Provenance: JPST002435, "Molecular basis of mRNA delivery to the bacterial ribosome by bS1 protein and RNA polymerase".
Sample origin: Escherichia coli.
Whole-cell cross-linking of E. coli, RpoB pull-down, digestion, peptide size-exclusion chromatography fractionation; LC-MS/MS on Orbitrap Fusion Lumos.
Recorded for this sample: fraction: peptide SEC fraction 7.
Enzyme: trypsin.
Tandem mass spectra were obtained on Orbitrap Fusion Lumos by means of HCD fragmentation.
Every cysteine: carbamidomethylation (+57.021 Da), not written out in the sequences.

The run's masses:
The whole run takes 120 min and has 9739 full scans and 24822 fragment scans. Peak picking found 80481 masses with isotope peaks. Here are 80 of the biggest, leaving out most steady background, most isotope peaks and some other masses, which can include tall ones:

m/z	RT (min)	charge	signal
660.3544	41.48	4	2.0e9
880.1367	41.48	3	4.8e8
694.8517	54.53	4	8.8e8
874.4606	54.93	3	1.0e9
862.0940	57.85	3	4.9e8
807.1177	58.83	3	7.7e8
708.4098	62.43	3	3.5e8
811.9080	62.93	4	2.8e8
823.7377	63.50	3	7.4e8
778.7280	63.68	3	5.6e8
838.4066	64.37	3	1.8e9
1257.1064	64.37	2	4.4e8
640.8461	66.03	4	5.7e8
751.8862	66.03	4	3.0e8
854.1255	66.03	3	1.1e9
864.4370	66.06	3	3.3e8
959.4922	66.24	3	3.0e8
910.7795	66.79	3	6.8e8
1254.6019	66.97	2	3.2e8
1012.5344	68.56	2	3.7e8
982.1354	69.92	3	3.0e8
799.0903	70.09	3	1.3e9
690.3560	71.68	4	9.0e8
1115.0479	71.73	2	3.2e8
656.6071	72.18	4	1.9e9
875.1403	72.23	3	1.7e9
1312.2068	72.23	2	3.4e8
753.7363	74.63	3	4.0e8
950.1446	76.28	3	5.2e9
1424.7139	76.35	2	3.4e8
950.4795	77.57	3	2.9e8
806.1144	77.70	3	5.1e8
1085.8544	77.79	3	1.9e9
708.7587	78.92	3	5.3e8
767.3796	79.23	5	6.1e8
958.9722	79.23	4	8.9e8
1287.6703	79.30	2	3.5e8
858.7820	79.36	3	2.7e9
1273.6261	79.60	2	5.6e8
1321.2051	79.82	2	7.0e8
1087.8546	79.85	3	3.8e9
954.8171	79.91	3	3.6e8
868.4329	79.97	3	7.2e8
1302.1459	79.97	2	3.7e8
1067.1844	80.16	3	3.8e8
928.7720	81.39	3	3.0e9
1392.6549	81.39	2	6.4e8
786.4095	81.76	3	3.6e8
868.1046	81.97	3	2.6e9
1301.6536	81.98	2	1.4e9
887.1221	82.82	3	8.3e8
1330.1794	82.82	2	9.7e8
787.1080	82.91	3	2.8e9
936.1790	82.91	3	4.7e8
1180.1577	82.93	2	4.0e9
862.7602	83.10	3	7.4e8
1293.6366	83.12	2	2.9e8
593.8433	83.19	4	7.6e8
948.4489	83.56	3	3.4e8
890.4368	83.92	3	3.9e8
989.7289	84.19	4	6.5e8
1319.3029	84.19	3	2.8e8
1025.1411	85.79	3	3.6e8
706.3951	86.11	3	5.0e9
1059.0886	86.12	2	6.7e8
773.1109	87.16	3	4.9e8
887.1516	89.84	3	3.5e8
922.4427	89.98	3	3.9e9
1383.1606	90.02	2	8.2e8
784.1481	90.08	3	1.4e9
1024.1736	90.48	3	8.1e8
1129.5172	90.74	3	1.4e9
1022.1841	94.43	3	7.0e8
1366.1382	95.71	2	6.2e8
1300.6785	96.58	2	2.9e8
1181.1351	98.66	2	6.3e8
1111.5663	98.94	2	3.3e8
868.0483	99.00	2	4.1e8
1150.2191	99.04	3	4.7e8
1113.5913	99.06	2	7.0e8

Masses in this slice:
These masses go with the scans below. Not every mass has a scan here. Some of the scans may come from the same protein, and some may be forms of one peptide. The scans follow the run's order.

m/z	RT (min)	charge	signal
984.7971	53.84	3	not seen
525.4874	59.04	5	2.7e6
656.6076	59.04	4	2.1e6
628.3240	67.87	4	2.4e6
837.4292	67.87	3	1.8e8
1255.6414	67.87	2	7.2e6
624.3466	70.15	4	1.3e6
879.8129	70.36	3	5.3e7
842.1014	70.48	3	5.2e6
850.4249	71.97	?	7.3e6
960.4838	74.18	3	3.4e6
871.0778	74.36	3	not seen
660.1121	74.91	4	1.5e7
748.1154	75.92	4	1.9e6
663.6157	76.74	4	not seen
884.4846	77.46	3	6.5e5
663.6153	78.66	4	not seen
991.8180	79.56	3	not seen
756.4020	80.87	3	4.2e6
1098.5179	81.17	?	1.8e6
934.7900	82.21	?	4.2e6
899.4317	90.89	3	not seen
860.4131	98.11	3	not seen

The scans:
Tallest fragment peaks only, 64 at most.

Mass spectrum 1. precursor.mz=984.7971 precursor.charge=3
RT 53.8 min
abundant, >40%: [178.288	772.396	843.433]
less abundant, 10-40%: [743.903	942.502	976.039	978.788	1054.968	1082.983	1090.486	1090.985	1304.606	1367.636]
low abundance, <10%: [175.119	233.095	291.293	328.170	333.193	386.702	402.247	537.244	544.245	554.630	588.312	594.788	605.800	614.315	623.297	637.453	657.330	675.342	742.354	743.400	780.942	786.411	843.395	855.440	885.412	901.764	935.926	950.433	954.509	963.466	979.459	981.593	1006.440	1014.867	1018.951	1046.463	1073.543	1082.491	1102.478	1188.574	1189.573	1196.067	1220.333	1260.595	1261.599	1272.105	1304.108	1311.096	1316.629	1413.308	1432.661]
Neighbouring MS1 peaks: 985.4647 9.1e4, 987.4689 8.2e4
Assignments: 333.193 is y2; 885.412 is y7; 1367.636 is y12; 1018.951 is y17(2+); 1082.983 is y18(2+); 1260.595 is y21(2+); 1304.108 is y22(2+); 233.095 is b2; 675.342 is b6; 1196.067 is b21(2+); 1272.105 is y22-CH4SO(2+); 328.170 is b3-H2O; 544.245 is b5-H2O; 657.330 is b6-H2O; 963.466 is p-CH4SO(3+); 978.788 is p-H2O(3+); 1304.606 is y22(2+) isotope
Hits:
1. MTISELLQYCM(ox)AKPGAEQSVHNDWK	90%
From: Uncharacterized protein YjbR (yjbR, P0AF51)

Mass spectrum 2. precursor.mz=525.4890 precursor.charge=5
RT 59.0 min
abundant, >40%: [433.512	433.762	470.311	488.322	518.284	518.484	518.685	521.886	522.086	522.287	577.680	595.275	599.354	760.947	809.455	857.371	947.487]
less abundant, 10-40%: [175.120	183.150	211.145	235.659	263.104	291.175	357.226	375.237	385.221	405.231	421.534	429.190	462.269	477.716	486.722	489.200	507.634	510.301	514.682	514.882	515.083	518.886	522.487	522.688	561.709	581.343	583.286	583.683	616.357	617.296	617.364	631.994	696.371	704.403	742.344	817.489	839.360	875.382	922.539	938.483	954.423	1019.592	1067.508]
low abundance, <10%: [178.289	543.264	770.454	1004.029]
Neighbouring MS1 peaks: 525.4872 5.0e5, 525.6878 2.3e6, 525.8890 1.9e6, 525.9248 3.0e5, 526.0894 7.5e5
Assignments: 175.120 is y1; 375.237 is y3; 488.322 is y4; 617.364 is y5; 583.683 is y15(3+); 875.382 is b7; 486.722 is b8(2+); 543.264 is b9(2+); 522.287 is b13(3+); 947.487 is b16(2+); 631.994 is b16(3+); 1004.029 is b17(2+); 357.226 is y3-H2O; 470.311 is y4-H2O; 235.659 is y4-H2O(2+); 599.354 is y5-H2O; 704.403 is y12-H2O(2+); 760.947 is y13-H2O(2+); 817.489 is y14-H2O(2+); 595.275 is b5-H2O; 742.344 is b6-H2O; 857.371 is b7-H2O; 429.190 is b7-H2O(2+); 954.423 is b8-H2O; 477.716 is b8-H2O(2+); 1067.508 is b9-H2O; 938.483 is b16-H2O(2+); 521.886 is p-H2O(5+); 522.086 is p-NH3(5+); 183.150 is internal PI-CO; 211.145 is internal PI; 263.104 is internal FD; 489.200 is internal PEFD
Hits:
1. EEKPEFDPILLRPVDDLELTVR	90%
From: DNA-directed RNA polymerase subunit alpha (rpoA, P0A7Z6)

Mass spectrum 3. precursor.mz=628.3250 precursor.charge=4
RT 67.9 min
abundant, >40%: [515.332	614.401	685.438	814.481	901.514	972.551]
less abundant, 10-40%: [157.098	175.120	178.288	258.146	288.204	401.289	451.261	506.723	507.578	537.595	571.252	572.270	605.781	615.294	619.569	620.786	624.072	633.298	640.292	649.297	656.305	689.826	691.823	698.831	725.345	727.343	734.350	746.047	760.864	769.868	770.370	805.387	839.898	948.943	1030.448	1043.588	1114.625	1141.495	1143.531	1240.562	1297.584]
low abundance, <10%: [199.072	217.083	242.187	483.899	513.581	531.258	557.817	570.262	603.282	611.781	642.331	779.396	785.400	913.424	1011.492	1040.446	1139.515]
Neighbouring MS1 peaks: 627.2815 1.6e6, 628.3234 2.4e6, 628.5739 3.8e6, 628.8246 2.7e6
Assignments: 175.120 is y1; 288.204 is y2; 401.289 is y3; 515.332 is y4; 614.401 is y5; 685.438 is y6; 814.481 is y7; 901.514 is y8; 451.261 is y8(2+); 972.551 is y9; 1043.588 is y10; 1114.625 is y11; 557.817 is y11(2+); 785.400 is y23(3+); 157.098 is b2; 258.146 is b3; 1011.492 is b10; 1240.562 is b12; 620.786 is b12(2+); 1297.584 is b13; 649.297 is b13(2+); 698.831 is b14(2+); 734.350 is b15(2+); 769.868 is b16(2+); 805.387 is b17(2+); 913.424 is b19(2+); 948.943 is b20(2+); 611.781 is b12-H2O(2+); 640.292 is b13-H2O(2+); 689.826 is b14-H2O(2+); 725.345 is b15-H2O(2+); 760.864 is b16-H2O(2+); 839.898 is b18-H2O(2+); 624.072 is p-NH3(4+); 199.072 is internal SE-H2O; 217.083 is internal SE; 770.370 is b16(2+) isotope
Hits:
1. GVTPVHFDSANDGVAAASEAVNLLR	99%
From: Pyruvate kinase II (pykA, P21599)

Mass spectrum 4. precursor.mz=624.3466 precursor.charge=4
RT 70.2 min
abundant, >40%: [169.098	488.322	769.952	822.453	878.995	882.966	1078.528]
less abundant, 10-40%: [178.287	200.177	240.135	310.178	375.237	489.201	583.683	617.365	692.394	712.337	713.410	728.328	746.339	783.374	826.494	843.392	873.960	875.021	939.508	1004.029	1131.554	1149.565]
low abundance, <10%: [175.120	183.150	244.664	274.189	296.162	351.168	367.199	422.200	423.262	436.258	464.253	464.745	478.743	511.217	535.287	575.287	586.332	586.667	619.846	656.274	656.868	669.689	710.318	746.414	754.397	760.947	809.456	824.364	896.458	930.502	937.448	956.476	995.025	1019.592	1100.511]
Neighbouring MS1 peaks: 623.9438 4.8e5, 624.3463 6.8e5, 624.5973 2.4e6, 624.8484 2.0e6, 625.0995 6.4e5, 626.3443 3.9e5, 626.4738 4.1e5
Compared with scan 2, the neutral mass is about 129.05 Da lighter. Shared peaks include scan 2's y1, y3, y4, y5 and y15(3+). Shifted by that mass, divided by the ion's charge: that scan's b7 to 746.339 (b6 here), b8(2+) to 422.200 (b7(2+) here), b9(2+) to 478.743 (b8(2+) here), b16(2+) to 882.966 (b15(2+) here), b17(2+) to 939.508 (b16(2+) here).
Assignments: 175.120 is y1; 274.189 is y2; 375.237 is y3; 488.322 is y4; 244.664 is y4(2+); 617.365 is y5; 656.868 is y11(2+); 713.410 is y12(2+); 769.952 is y13(2+); 826.494 is y14(2+); 875.021 is y15(2+); 583.683 is y15(3+); 746.414 is y19(3+); 746.339 is b6; 843.392 is b7; 422.200 is b7(2+); 956.476 is b8; 478.743 is b8(2+); 535.287 is b9(2+); 882.966 is b15(2+); 939.508 is b16(2+); 1004.029 is b17(2+); 669.689 is b17(3+); 760.947 is y13-H2O(2+); 240.135 is b2-H2O; 169.098 is b3-H2O(2+); 728.328 is b6-H2O; 873.960 is b15-H2O(2+); 930.502 is b16-H2O(2+); 995.025 is b17-H2O(2+); 619.846 is p-H2O(4+); 489.201 is internal PEFD
Hits:
1. EKPEFDPILLRPVDDLELTVR	99%
From: DNA-directed RNA polymerase subunit alpha (rpoA, P0A7Z6)

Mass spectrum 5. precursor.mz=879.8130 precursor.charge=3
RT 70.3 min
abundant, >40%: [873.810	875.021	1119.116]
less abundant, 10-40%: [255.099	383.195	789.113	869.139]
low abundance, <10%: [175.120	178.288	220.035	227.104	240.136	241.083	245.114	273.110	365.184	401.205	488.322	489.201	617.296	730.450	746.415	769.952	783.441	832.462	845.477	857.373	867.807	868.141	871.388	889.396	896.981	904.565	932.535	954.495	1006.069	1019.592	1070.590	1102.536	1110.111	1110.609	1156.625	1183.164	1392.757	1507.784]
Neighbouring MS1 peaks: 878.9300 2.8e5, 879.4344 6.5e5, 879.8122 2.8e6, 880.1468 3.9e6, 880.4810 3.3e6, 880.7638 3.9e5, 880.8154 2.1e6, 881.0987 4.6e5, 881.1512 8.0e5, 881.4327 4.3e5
Assignments: 175.120 is y1; 488.322 is y4; 730.450 is y6; 845.477 is y7; 1156.625 is y10; 769.952 is y13(2+); 875.021 is y15(2+); 932.535 is y16(2+); 1006.069 is y17(2+); 1070.590 is y18(2+); 1119.116 is y19(2+); 746.415 is y19(3+); 1183.164 is y20(2+); 789.113 is y20(3+); 273.110 is b2; 401.205 is b3; 889.396 is b7; 896.981 is b15(2+); 954.495 is b16(2+); 1110.111 is y19-H2O(2+); 1110.609 is y19-NH3(2+); 255.099 is b2-H2O; 383.195 is b3-H2O; 871.388 is b7-H2O; 245.114 is a2; 873.810 is p-H2O(3+); 227.104 is internal PE; 489.201 is internal PEFD
Hits:
1. E(me)EKPEFDPILLRPVDDLELTVR	45%
2. EE(me)KPEFDPILLRPVDDLELTVR	45%
Same sequence; the site is what is uncertain.
From: DNA-directed RNA polymerase subunit alpha (rpoA, P0A7Z6)

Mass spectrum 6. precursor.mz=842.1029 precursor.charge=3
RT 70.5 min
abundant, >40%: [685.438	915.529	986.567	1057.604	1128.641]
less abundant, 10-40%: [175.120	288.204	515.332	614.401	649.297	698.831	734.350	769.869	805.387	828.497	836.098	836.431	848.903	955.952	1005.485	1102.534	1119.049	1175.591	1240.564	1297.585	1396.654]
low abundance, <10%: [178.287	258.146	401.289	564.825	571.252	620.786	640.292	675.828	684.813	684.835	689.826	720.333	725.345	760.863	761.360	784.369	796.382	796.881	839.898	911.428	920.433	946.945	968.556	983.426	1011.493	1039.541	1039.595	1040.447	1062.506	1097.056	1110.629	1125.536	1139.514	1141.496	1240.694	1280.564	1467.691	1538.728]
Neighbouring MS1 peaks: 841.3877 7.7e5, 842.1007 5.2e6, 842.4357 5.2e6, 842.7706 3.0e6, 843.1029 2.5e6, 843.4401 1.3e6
Relative to scan 3, this peptide measures about 14.02 Da heavier. Recurring here: scan 3's b16(2+), b17(2+), y1, y2, y3, y4, y5 and y6. Moved by the same mass, divided by the ion's charge: scan 3's b19(2+) to 920.433, b20(2+) to 955.952, y7 to 828.497, y8 to 915.529, y9 to 986.567.
Assignments: 175.120 is y1; 288.204 is y2; 401.289 is y3; 515.332 is y4; 614.401 is y5; 685.438 is y6; 828.497 is y7; 915.529 is y8; 986.567 is y9; 1057.604 is y10; 1128.641 is y11; 564.825 is y11(2+); 258.146 is b3; 1011.493 is b10; 1125.536 is b11; 1240.564 is b12; 620.786 is b12(2+); 1297.585 is b13; 649.297 is b13(2+); 1396.654 is b14; 698.831 is b14(2+); 1467.691 is b15; 734.350 is b15(2+); 1538.728 is b16; 769.869 is b16(2+); 805.387 is b17(2+); 848.903 is b18(2+); 920.433 is b19(2+); 955.952 is b20(2+); 1005.485 is b21(2+); 1062.506 is b22(2+); 1119.049 is b23(2+); 1175.591 is b24(2+); 968.556 is y9-H2O; 1039.595 is y10-H2O; 1110.629 is y11-H2O; 1280.564 is b13-NH3; 640.292 is b13-H2O(2+); 689.826 is b14-H2O(2+); 725.345 is b15-H2O(2+); 760.863 is b16-H2O(2+); 761.360 is b16-NH3(2+); 796.382 is b17-H2O(2+); 796.881 is b17-NH3(2+); 839.898 is b18-H2O(2+); 911.428 is b19-H2O(2+); 946.945 is b20-H2O(2+); 836.098 is p-H2O(3+); 836.431 is p-H2O(3+) isotope
Hits:
1. GVTPVHFDSANDGVAAASE(me)AVNLLR	90%
From: Pyruvate kinase II (pykA, P21599)

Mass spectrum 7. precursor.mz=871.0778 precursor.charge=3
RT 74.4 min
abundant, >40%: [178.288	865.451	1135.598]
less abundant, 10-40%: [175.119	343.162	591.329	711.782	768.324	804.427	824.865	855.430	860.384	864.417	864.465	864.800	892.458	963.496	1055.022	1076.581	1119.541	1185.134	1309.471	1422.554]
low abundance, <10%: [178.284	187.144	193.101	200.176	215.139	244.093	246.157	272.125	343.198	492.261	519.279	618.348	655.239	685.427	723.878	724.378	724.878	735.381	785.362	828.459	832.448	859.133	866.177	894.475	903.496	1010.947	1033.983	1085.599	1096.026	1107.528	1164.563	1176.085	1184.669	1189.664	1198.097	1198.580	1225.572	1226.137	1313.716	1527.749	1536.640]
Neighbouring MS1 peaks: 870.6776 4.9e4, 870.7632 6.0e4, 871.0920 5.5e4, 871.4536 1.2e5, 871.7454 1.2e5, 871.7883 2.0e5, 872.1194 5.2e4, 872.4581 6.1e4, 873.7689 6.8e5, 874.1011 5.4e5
Assignments: 175.119 is y1; 246.157 is y2; 492.261 is y4; 591.329 is y5; 892.458 is y8; 963.496 is y9; 1076.581 is y10; 1189.664 is y11; 272.125 is b3; 1309.471 is b12; 1422.554 is b13; 828.459 is y8-CH4SO
Hits:
1. AEAVCSQDAM(ox)DDIILASDVVM(ox)VAR	90%
From: Pyruvate kinase II (pykA, P21599)

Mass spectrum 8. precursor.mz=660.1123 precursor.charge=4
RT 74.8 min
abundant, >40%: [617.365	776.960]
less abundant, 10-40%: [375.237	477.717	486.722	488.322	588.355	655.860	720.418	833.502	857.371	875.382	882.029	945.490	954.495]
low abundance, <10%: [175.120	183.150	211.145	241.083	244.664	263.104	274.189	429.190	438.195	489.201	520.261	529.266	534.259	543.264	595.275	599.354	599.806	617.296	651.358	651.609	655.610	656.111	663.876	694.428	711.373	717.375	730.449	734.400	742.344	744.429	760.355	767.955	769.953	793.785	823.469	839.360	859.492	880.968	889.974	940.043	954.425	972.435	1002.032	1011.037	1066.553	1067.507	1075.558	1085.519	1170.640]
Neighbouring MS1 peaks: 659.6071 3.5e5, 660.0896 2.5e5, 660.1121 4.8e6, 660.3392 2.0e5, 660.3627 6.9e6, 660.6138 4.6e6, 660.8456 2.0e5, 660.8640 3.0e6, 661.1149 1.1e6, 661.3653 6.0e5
Assignments: no ion series assigned
Hits: none found

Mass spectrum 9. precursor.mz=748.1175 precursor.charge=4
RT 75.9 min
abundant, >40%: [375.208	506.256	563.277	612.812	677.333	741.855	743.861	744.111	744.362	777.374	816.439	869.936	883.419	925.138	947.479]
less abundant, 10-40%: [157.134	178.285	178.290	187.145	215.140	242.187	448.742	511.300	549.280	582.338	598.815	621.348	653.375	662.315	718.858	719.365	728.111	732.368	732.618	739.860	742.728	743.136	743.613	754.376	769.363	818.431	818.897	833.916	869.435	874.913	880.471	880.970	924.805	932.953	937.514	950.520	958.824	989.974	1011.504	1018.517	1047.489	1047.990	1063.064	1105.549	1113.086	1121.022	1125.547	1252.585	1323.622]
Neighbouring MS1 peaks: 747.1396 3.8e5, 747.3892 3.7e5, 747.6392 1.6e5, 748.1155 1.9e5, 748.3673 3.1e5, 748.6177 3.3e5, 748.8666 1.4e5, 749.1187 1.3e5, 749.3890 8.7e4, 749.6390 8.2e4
Assignments: 511.300 is y4; 582.338 is y5; 653.375 is y6; 816.439 is y7; 947.479 is y8; 1018.517 is y9; 1105.549 is y10; 1252.585 is y11; 1323.622 is y12; 662.315 is y12(2+); 718.858 is y13(2+); 754.376 is y14(2+); 818.897 is y15(2+); 883.419 is y16(2+); 932.953 is y17(2+); 989.974 is y18(2+); 1047.489 is y19(2+); 1121.022 is y20(2+); 621.348 is b5; 375.208 is b6(2+); 448.742 is b7(2+); 1011.504 is b8; 506.256 is b8(2+); 1125.547 is b9; 563.277 is b9(2+); 612.812 is b10(2+); 677.333 is b11(2+); 741.855 is b12(2+); 777.374 is b13(2+); 833.916 is b14(2+); 869.435 is b15(2+); 242.187 is y2-H2O; 874.913 is y16-NH3(2+); 743.613 is p-H2O(4+); 743.861 is p-NH3(4+); 744.111 is p-NH3(4+) isotope; 744.362 is p-NH3(4+) 2nd isotope; 869.936 is b15(2+) isotope; 1047.990 is y19(2+) isotope
Hits:
1. HRLDVQFDNVEEAIAM(ox)SAMYAANHLK	99%
From: Pyruvate kinase II (pykA, P21599)

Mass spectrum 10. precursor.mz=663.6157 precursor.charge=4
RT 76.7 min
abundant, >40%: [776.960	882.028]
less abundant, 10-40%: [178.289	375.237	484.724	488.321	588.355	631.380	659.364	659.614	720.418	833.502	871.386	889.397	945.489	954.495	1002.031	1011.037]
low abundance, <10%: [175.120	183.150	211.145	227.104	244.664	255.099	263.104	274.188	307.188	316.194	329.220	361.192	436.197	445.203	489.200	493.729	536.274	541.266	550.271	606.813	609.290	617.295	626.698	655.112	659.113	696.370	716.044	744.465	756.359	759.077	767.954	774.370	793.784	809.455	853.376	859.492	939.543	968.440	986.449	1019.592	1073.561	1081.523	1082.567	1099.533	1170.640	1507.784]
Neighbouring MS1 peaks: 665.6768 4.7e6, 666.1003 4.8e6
Assignments: 175.120 is y1; 274.188 is y2; 375.237 is y3; 488.321 is y4; 244.664 is y4(2+); 631.380 is y5; 316.194 is y5(2+); 744.465 is y6; 859.492 is y7; 1170.640 is y10; 720.418 is y12(2+); 776.960 is y13(2+); 833.502 is y14(2+); 882.028 is y15(2+); 588.355 is y15(3+); 939.543 is y16(2+); 626.698 is y16(3+); 793.784 is y20(3+); 774.370 is b6; 889.397 is b7; 445.203 is b7(2+); 986.449 is b8; 493.729 is b8(2+); 1099.533 is b9; 550.271 is b9(2+); 606.813 is b10(2+); 954.495 is b16(2+); 1011.037 is b17(2+); 1082.567 is b18(2+); 307.188 is y5-H2O(2+); 767.954 is y13-H2O(2+); 255.099 is b2-H2O; 609.290 is b5-H2O; 756.359 is b6-H2O; 871.386 is b7-H2O; 436.197 is b7-H2O(2+); 968.440 is b8-H2O; 484.724 is b8-H2O(2+); 1081.523 is b9-H2O; 541.266 is b9-H2O(2+); 945.489 is b16-H2O(2+); 1002.031 is b17-H2O(2+); 1073.561 is b18-H2O(2+); 659.113 is p-H2O(4+); 659.364 is p-NH3(4+); 183.150 is internal PI-CO; 211.145 is internal PI; 227.104 is internal PE; 263.104 is internal FD; 489.200 is internal PEFD; 659.614 is p-NH3(4+) isotope
Hits:
1. E(me)EKPEFDPILLRPVDDLE(me)LTVR	40%
2. EE(me)KPEFDPILLRPVDDLE(me)LTVR	40%
3. EEKPE(me)FDPILLRPVDDLE(me)LTVR	5%
Same sequence; the site is what is uncertain.
From: DNA-directed RNA polymerase subunit alpha (rpoA, P0A7Z6)

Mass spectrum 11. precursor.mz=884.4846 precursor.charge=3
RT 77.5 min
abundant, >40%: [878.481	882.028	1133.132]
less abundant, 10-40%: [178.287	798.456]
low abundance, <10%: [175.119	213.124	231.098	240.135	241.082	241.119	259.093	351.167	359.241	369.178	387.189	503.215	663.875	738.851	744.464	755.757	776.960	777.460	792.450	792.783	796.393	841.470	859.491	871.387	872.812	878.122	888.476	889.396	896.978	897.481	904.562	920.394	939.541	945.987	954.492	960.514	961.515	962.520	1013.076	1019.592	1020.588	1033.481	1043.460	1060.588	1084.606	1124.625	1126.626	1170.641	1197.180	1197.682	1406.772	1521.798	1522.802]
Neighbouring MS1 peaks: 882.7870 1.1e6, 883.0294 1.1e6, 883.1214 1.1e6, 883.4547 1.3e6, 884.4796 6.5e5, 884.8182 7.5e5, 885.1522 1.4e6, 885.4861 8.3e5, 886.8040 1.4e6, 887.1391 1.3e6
Assignments: 175.119 is y1; 744.464 is y6; 859.491 is y7; 1170.641 is y10; 663.875 is y11(2+); 776.960 is y13(2+); 882.028 is y15(2+); 939.541 is y16(2+); 1013.076 is y17(2+); 1084.606 is y18(2+); 1133.132 is y19(2+); 755.757 is y19(3+); 1197.180 is y20(2+); 798.456 is y20(3+); 841.470 is y21(3+); 259.093 is b2; 387.189 is b3; 889.396 is b7; 896.978 is b15(2+); 954.492 is b16(2+); 1124.625 is y19-NH3(2+); 241.082 is b2-H2O; 369.178 is b3-H2O; 871.387 is b7-H2O; 945.987 is b16-NH3(2+); 231.098 is a2; 878.481 is p-H2O(3+); 213.124 is internal PE(me)-CO; 241.119 is internal PE(me); 503.215 is internal PE(me)FD; 777.460 is y13(2+) isotope; 897.481 is b15(2+) isotope; 1197.682 is y20(2+) isotope
Hits:
1. EEKPE(me)FDPILLRPVDDLE(me)LTVR	90%
From: DNA-directed RNA polymerase subunit alpha (rpoA, P0A7Z6)

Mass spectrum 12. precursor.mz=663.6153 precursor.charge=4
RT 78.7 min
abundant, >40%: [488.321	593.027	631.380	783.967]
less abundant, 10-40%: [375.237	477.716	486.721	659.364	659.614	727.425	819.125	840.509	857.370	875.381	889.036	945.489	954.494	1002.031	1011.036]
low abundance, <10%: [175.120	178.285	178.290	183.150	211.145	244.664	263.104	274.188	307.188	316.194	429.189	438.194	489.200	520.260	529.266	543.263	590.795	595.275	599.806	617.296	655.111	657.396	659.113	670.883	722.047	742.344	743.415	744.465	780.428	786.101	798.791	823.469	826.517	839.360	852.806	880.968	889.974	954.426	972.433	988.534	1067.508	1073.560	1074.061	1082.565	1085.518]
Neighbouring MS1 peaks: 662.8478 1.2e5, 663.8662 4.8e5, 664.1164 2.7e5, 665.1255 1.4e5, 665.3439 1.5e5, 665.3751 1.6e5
Assignments: no ion series assigned
Hits: unassigned

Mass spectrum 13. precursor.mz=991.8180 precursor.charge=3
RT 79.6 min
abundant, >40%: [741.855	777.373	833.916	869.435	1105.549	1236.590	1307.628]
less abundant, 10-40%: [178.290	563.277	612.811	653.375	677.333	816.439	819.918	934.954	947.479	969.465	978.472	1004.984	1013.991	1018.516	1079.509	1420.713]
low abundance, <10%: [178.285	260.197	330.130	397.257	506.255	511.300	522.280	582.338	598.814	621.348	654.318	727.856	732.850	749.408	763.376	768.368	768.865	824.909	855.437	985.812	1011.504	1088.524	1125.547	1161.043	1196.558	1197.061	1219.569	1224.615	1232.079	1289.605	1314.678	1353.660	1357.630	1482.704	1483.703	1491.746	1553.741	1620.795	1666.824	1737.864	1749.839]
Compared with scan 9, this peptide measures about 16.01 Da lighter. The peaks in common include that scan's b15(2+), y4, y5, y6, y7, y8, y9 and y10. Shifted by that mass, divided by the ion's charge: scan 9's y11 to 1236.590, y12 to 1307.628, y12(2+) to 654.318.
Assignments: 260.197 is y2; 397.257 is y3; 511.300 is y4; 582.338 is y5; 653.375 is y6; 816.439 is y7; 947.479 is y8; 1018.516 is y9; 1105.549 is y10; 1236.590 is y11; 1307.628 is y12; 654.318 is y12(2+); 1420.713 is y13; 1491.746 is y14; 1620.795 is y15; 1749.839 is y16; 522.280 is b4; 621.348 is b5; 749.408 is b6; 1011.504 is b8; 506.255 is b8(2+); 1125.547 is b9; 563.277 is b9(2+); 1224.615 is b10; 612.811 is b10(2+); 1353.660 is b11; 677.333 is b11(2+); 1482.704 is b12; 741.855 is b12(2+); 1553.741 is b13; 777.373 is b13(2+); 1666.824 is b14; 833.916 is b14(2+); 1737.864 is b15; 869.435 is b15(2+); 934.954 is b16(2+); 978.472 is b17(2+); 1013.991 is b18(2+); 1079.509 is b19(2+); 1161.043 is b20(2+); 1196.558 is b21(2+); 1232.079 is b22(2+); 1357.630 is b24(2+); 1088.524 is y10-NH3; 1219.569 is y11-NH3; 732.850 is b12-H2O(2+); 768.368 is b13-H2O(2+); 768.865 is b13-NH3(2+); 824.909 is b14-H2O(2+); 969.465 is b17-H2O(2+); 1004.984 is b18-H2O(2+); 985.812 is p-H2O(3+); 330.130 is internal EEA; 1197.061 is b21(2+) isotope; 1483.703 is b12 isotope
Hits:
1. HRLDVQFDNVEEAIAMSAMYAANHLK	99%
From: Pyruvate kinase II (pykA, P21599)

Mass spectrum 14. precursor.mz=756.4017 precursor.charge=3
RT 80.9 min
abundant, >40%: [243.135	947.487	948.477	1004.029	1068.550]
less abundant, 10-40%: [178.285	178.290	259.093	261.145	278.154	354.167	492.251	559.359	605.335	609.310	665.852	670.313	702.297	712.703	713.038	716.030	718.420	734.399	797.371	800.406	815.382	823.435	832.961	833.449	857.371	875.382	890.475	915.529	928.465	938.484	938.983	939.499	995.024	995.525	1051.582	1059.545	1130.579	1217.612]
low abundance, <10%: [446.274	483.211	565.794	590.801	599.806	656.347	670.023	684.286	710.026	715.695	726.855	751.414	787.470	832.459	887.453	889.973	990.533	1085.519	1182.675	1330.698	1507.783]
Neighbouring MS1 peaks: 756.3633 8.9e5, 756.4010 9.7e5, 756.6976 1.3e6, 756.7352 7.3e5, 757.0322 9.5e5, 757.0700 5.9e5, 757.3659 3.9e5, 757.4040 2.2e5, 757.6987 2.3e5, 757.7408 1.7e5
Relative to scan 2, the neutral mass is about 356.23 Da lighter. Shared peaks include scan 2's b7, b16(2+) and b17(2+). Moved by the same mass: scan 2's y5 to 261.145 (y2 here).
Assignments: 261.145 is y2; 800.406 is y7; 1182.675 is y10; 259.093 is b2; 875.382 is b7; 1085.519 is b9; 599.806 is b10(2+); 656.347 is b11(2+); 734.399 is b12(2+); 832.459 is b14(2+); 889.973 is b15(2+); 947.487 is b16(2+); 1004.029 is b17(2+); 1068.550 is b18(2+); 243.135 is y2-H2O; 1051.582 is y9-H2O; 857.371 is b7-H2O; 590.801 is b10-H2O(2+); 995.024 is b17-H2O(2+); 1059.545 is b18-H2O(2+); 832.961 is b14(2+) isotope; 890.475 is b15(2+) isotope; 995.525 is b17-H2O(2+) isotope
Hits:
1. EEKPEFDPILLRPVDDLEL	99%
From: DNA-directed RNA polymerase subunit alpha (rpoA, P0A7Z6)

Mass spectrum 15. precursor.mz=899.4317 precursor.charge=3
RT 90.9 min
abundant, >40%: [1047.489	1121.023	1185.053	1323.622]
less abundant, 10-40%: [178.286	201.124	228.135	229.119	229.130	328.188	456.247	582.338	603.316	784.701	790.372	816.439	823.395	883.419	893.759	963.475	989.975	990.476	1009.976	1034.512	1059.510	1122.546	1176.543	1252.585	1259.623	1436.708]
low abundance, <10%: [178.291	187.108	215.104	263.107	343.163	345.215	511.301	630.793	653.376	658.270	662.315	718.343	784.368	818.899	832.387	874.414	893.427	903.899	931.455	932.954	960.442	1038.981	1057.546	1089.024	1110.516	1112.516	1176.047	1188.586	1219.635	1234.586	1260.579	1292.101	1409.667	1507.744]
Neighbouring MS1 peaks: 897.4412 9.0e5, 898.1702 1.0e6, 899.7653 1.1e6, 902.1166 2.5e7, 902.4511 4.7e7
Compared with scan 9, this peptide measures about 293.17 Da lighter. Recurring here: scan 9's y12, y12(2+), y15(2+), y16(2+), y17(2+), y18(2+), y19(2+) and y20(2+). Shifted by that mass: that scan's b5 to 328.188 (b3 here), b8 to 718.343 (b6 here), b9 to 832.387 (b7 here).
Assignments: 511.301 is y4; 582.338 is y5; 653.376 is y6; 816.439 is y7; 963.475 is y8; 1034.512 is y9; 1252.585 is y11; 1323.622 is y12; 662.315 is y12(2+); 1436.708 is y13; 1507.744 is y14; 818.899 is y15(2+); 883.419 is y16(2+); 932.954 is y17(2+); 989.975 is y18(2+); 1047.489 is y19(2+); 1121.023 is y20(2+); 1185.053 is y21(2+); 790.372 is y21(3+); 1234.586 is y22(2+); 823.395 is y22(3+); 1292.101 is y23(2+); 229.119 is b2; 328.188 is b3; 456.247 is b4; 603.316 is b5; 718.343 is b6; 832.387 is b7; 931.455 is b8; 1260.579 is b11; 1057.546 is y10-CH4SO; 1188.586 is y11-CH4SO; 1259.623 is y12-CH4SO; 874.414 is y16-H2O(2+); 1038.981 is y19-NH3(2+); 1089.024 is y20-CH4SO(2+); 1112.516 is y20-NH3(2+); 1176.047 is y21-H2O(2+); 1176.543 is y21-NH3(2+); 201.124 is a2; 893.427 is p-H2O(3+); 893.759 is p-NH3(3+); 187.108 is internal DV-CO; 215.104 is internal DV; 228.135 is internal VQ; 343.163 is internal DVQ; 990.476 is y18(2+) isotope
Hits:
1. LDVQFDNVEEAIAMSAM(ox)YAANHLK	99%
From: Pyruvate kinase II (pykA, P21599)

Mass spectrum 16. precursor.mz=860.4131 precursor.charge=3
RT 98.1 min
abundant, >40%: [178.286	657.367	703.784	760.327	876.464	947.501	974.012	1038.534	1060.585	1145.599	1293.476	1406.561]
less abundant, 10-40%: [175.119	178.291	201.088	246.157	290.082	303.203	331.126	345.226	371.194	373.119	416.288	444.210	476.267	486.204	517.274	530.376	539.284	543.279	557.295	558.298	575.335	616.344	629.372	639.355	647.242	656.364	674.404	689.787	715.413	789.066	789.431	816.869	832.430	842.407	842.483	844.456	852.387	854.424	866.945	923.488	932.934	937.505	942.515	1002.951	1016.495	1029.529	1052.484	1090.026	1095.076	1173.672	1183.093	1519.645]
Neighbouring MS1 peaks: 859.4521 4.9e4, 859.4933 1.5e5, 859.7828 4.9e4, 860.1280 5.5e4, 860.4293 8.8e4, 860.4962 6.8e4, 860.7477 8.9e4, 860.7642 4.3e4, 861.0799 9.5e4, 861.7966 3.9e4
Assignments: 175.119 is y1; 246.157 is y2; 345.226 is y3; 476.267 is y4; 575.335 is y5; 674.404 is y6; 789.431 is y7; 876.464 is y8; 947.501 is y9; 1060.585 is y10; 1173.672 is y11; 201.088 is b2; 371.194 is b4; 1293.476 is b12; 1406.561 is b13; 1519.645 is b14; 1016.495 is y19-NH3(2+); 331.126 is internal SQD
Hits:
1. AEAVCSQDAMDDIILASDVVMVAR	99%
From: Pyruvate kinase II (pykA, P21599)

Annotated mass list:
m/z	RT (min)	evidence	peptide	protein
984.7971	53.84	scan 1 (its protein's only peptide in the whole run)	MTISELLQYCM(ox)AKPGAEQSVHNDWK	yjbR (rests on one peptide)
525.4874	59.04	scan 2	EEKPEFDPILLRPVDDLELTVR	rpoA
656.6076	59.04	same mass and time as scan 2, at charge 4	EEKPEFDPILLRPVDDLELTVR	rpoA
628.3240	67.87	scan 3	GVTPVHFDSANDGVAAASEAVNLLR	pykA
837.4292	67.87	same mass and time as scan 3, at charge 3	GVTPVHFDSANDGVAAASEAVNLLR	pykA
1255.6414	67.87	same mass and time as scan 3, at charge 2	GVTPVHFDSANDGVAAASEAVNLLR	pykA
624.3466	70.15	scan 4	EKPEFDPILLRPVDDLELTVR	rpoA
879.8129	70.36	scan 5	E(me)EKPEFDPILLRPVDDLELTVR (site uncertain)	rpoA
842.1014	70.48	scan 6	GVTPVHFDSANDGVAAASE(me)AVNLLR	pykA
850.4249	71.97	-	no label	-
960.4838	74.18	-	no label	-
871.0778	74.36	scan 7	AEAVCSQDAM(ox)DDIILASDVVM(ox)VAR	pykA
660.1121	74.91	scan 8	no label	-
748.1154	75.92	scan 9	HRLDVQFDNVEEAIAM(ox)SAMYAANHLK	pykA
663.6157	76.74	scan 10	E(me)EKPEFDPILLRPVDDLE(me)LTVR (site uncertain)	rpoA
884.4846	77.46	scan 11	EEKPE(me)FDPILLRPVDDLE(me)LTVR	rpoA
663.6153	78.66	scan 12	no label	-
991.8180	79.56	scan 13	HRLDVQFDNVEEAIAMSAMYAANHLK	pykA
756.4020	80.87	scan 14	EEKPEFDPILLRPVDDLEL	rpoA
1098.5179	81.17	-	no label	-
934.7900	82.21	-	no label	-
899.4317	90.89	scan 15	LDVQFDNVEEAIAMSAM(ox)YAANHLK	pykA
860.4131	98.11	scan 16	AEAVCSQDAMDDIILASDVVMVAR	pykA

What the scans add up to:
- Scans 2, 4, 5, 10, 11 and 14: 3 peptides of DNA-directed RNA polymerase subunit alpha (rpoA, P0A7Z6). These scans cover residues 244-265 of its 329 residues.
- Scans 3, 6, 7, 9, 13, 15 and 16: 4 peptides of Pyruvate kinase II (pykA, P21599). These scans cover residues 227-250, 352-377 and 422-446 of its 480 residues.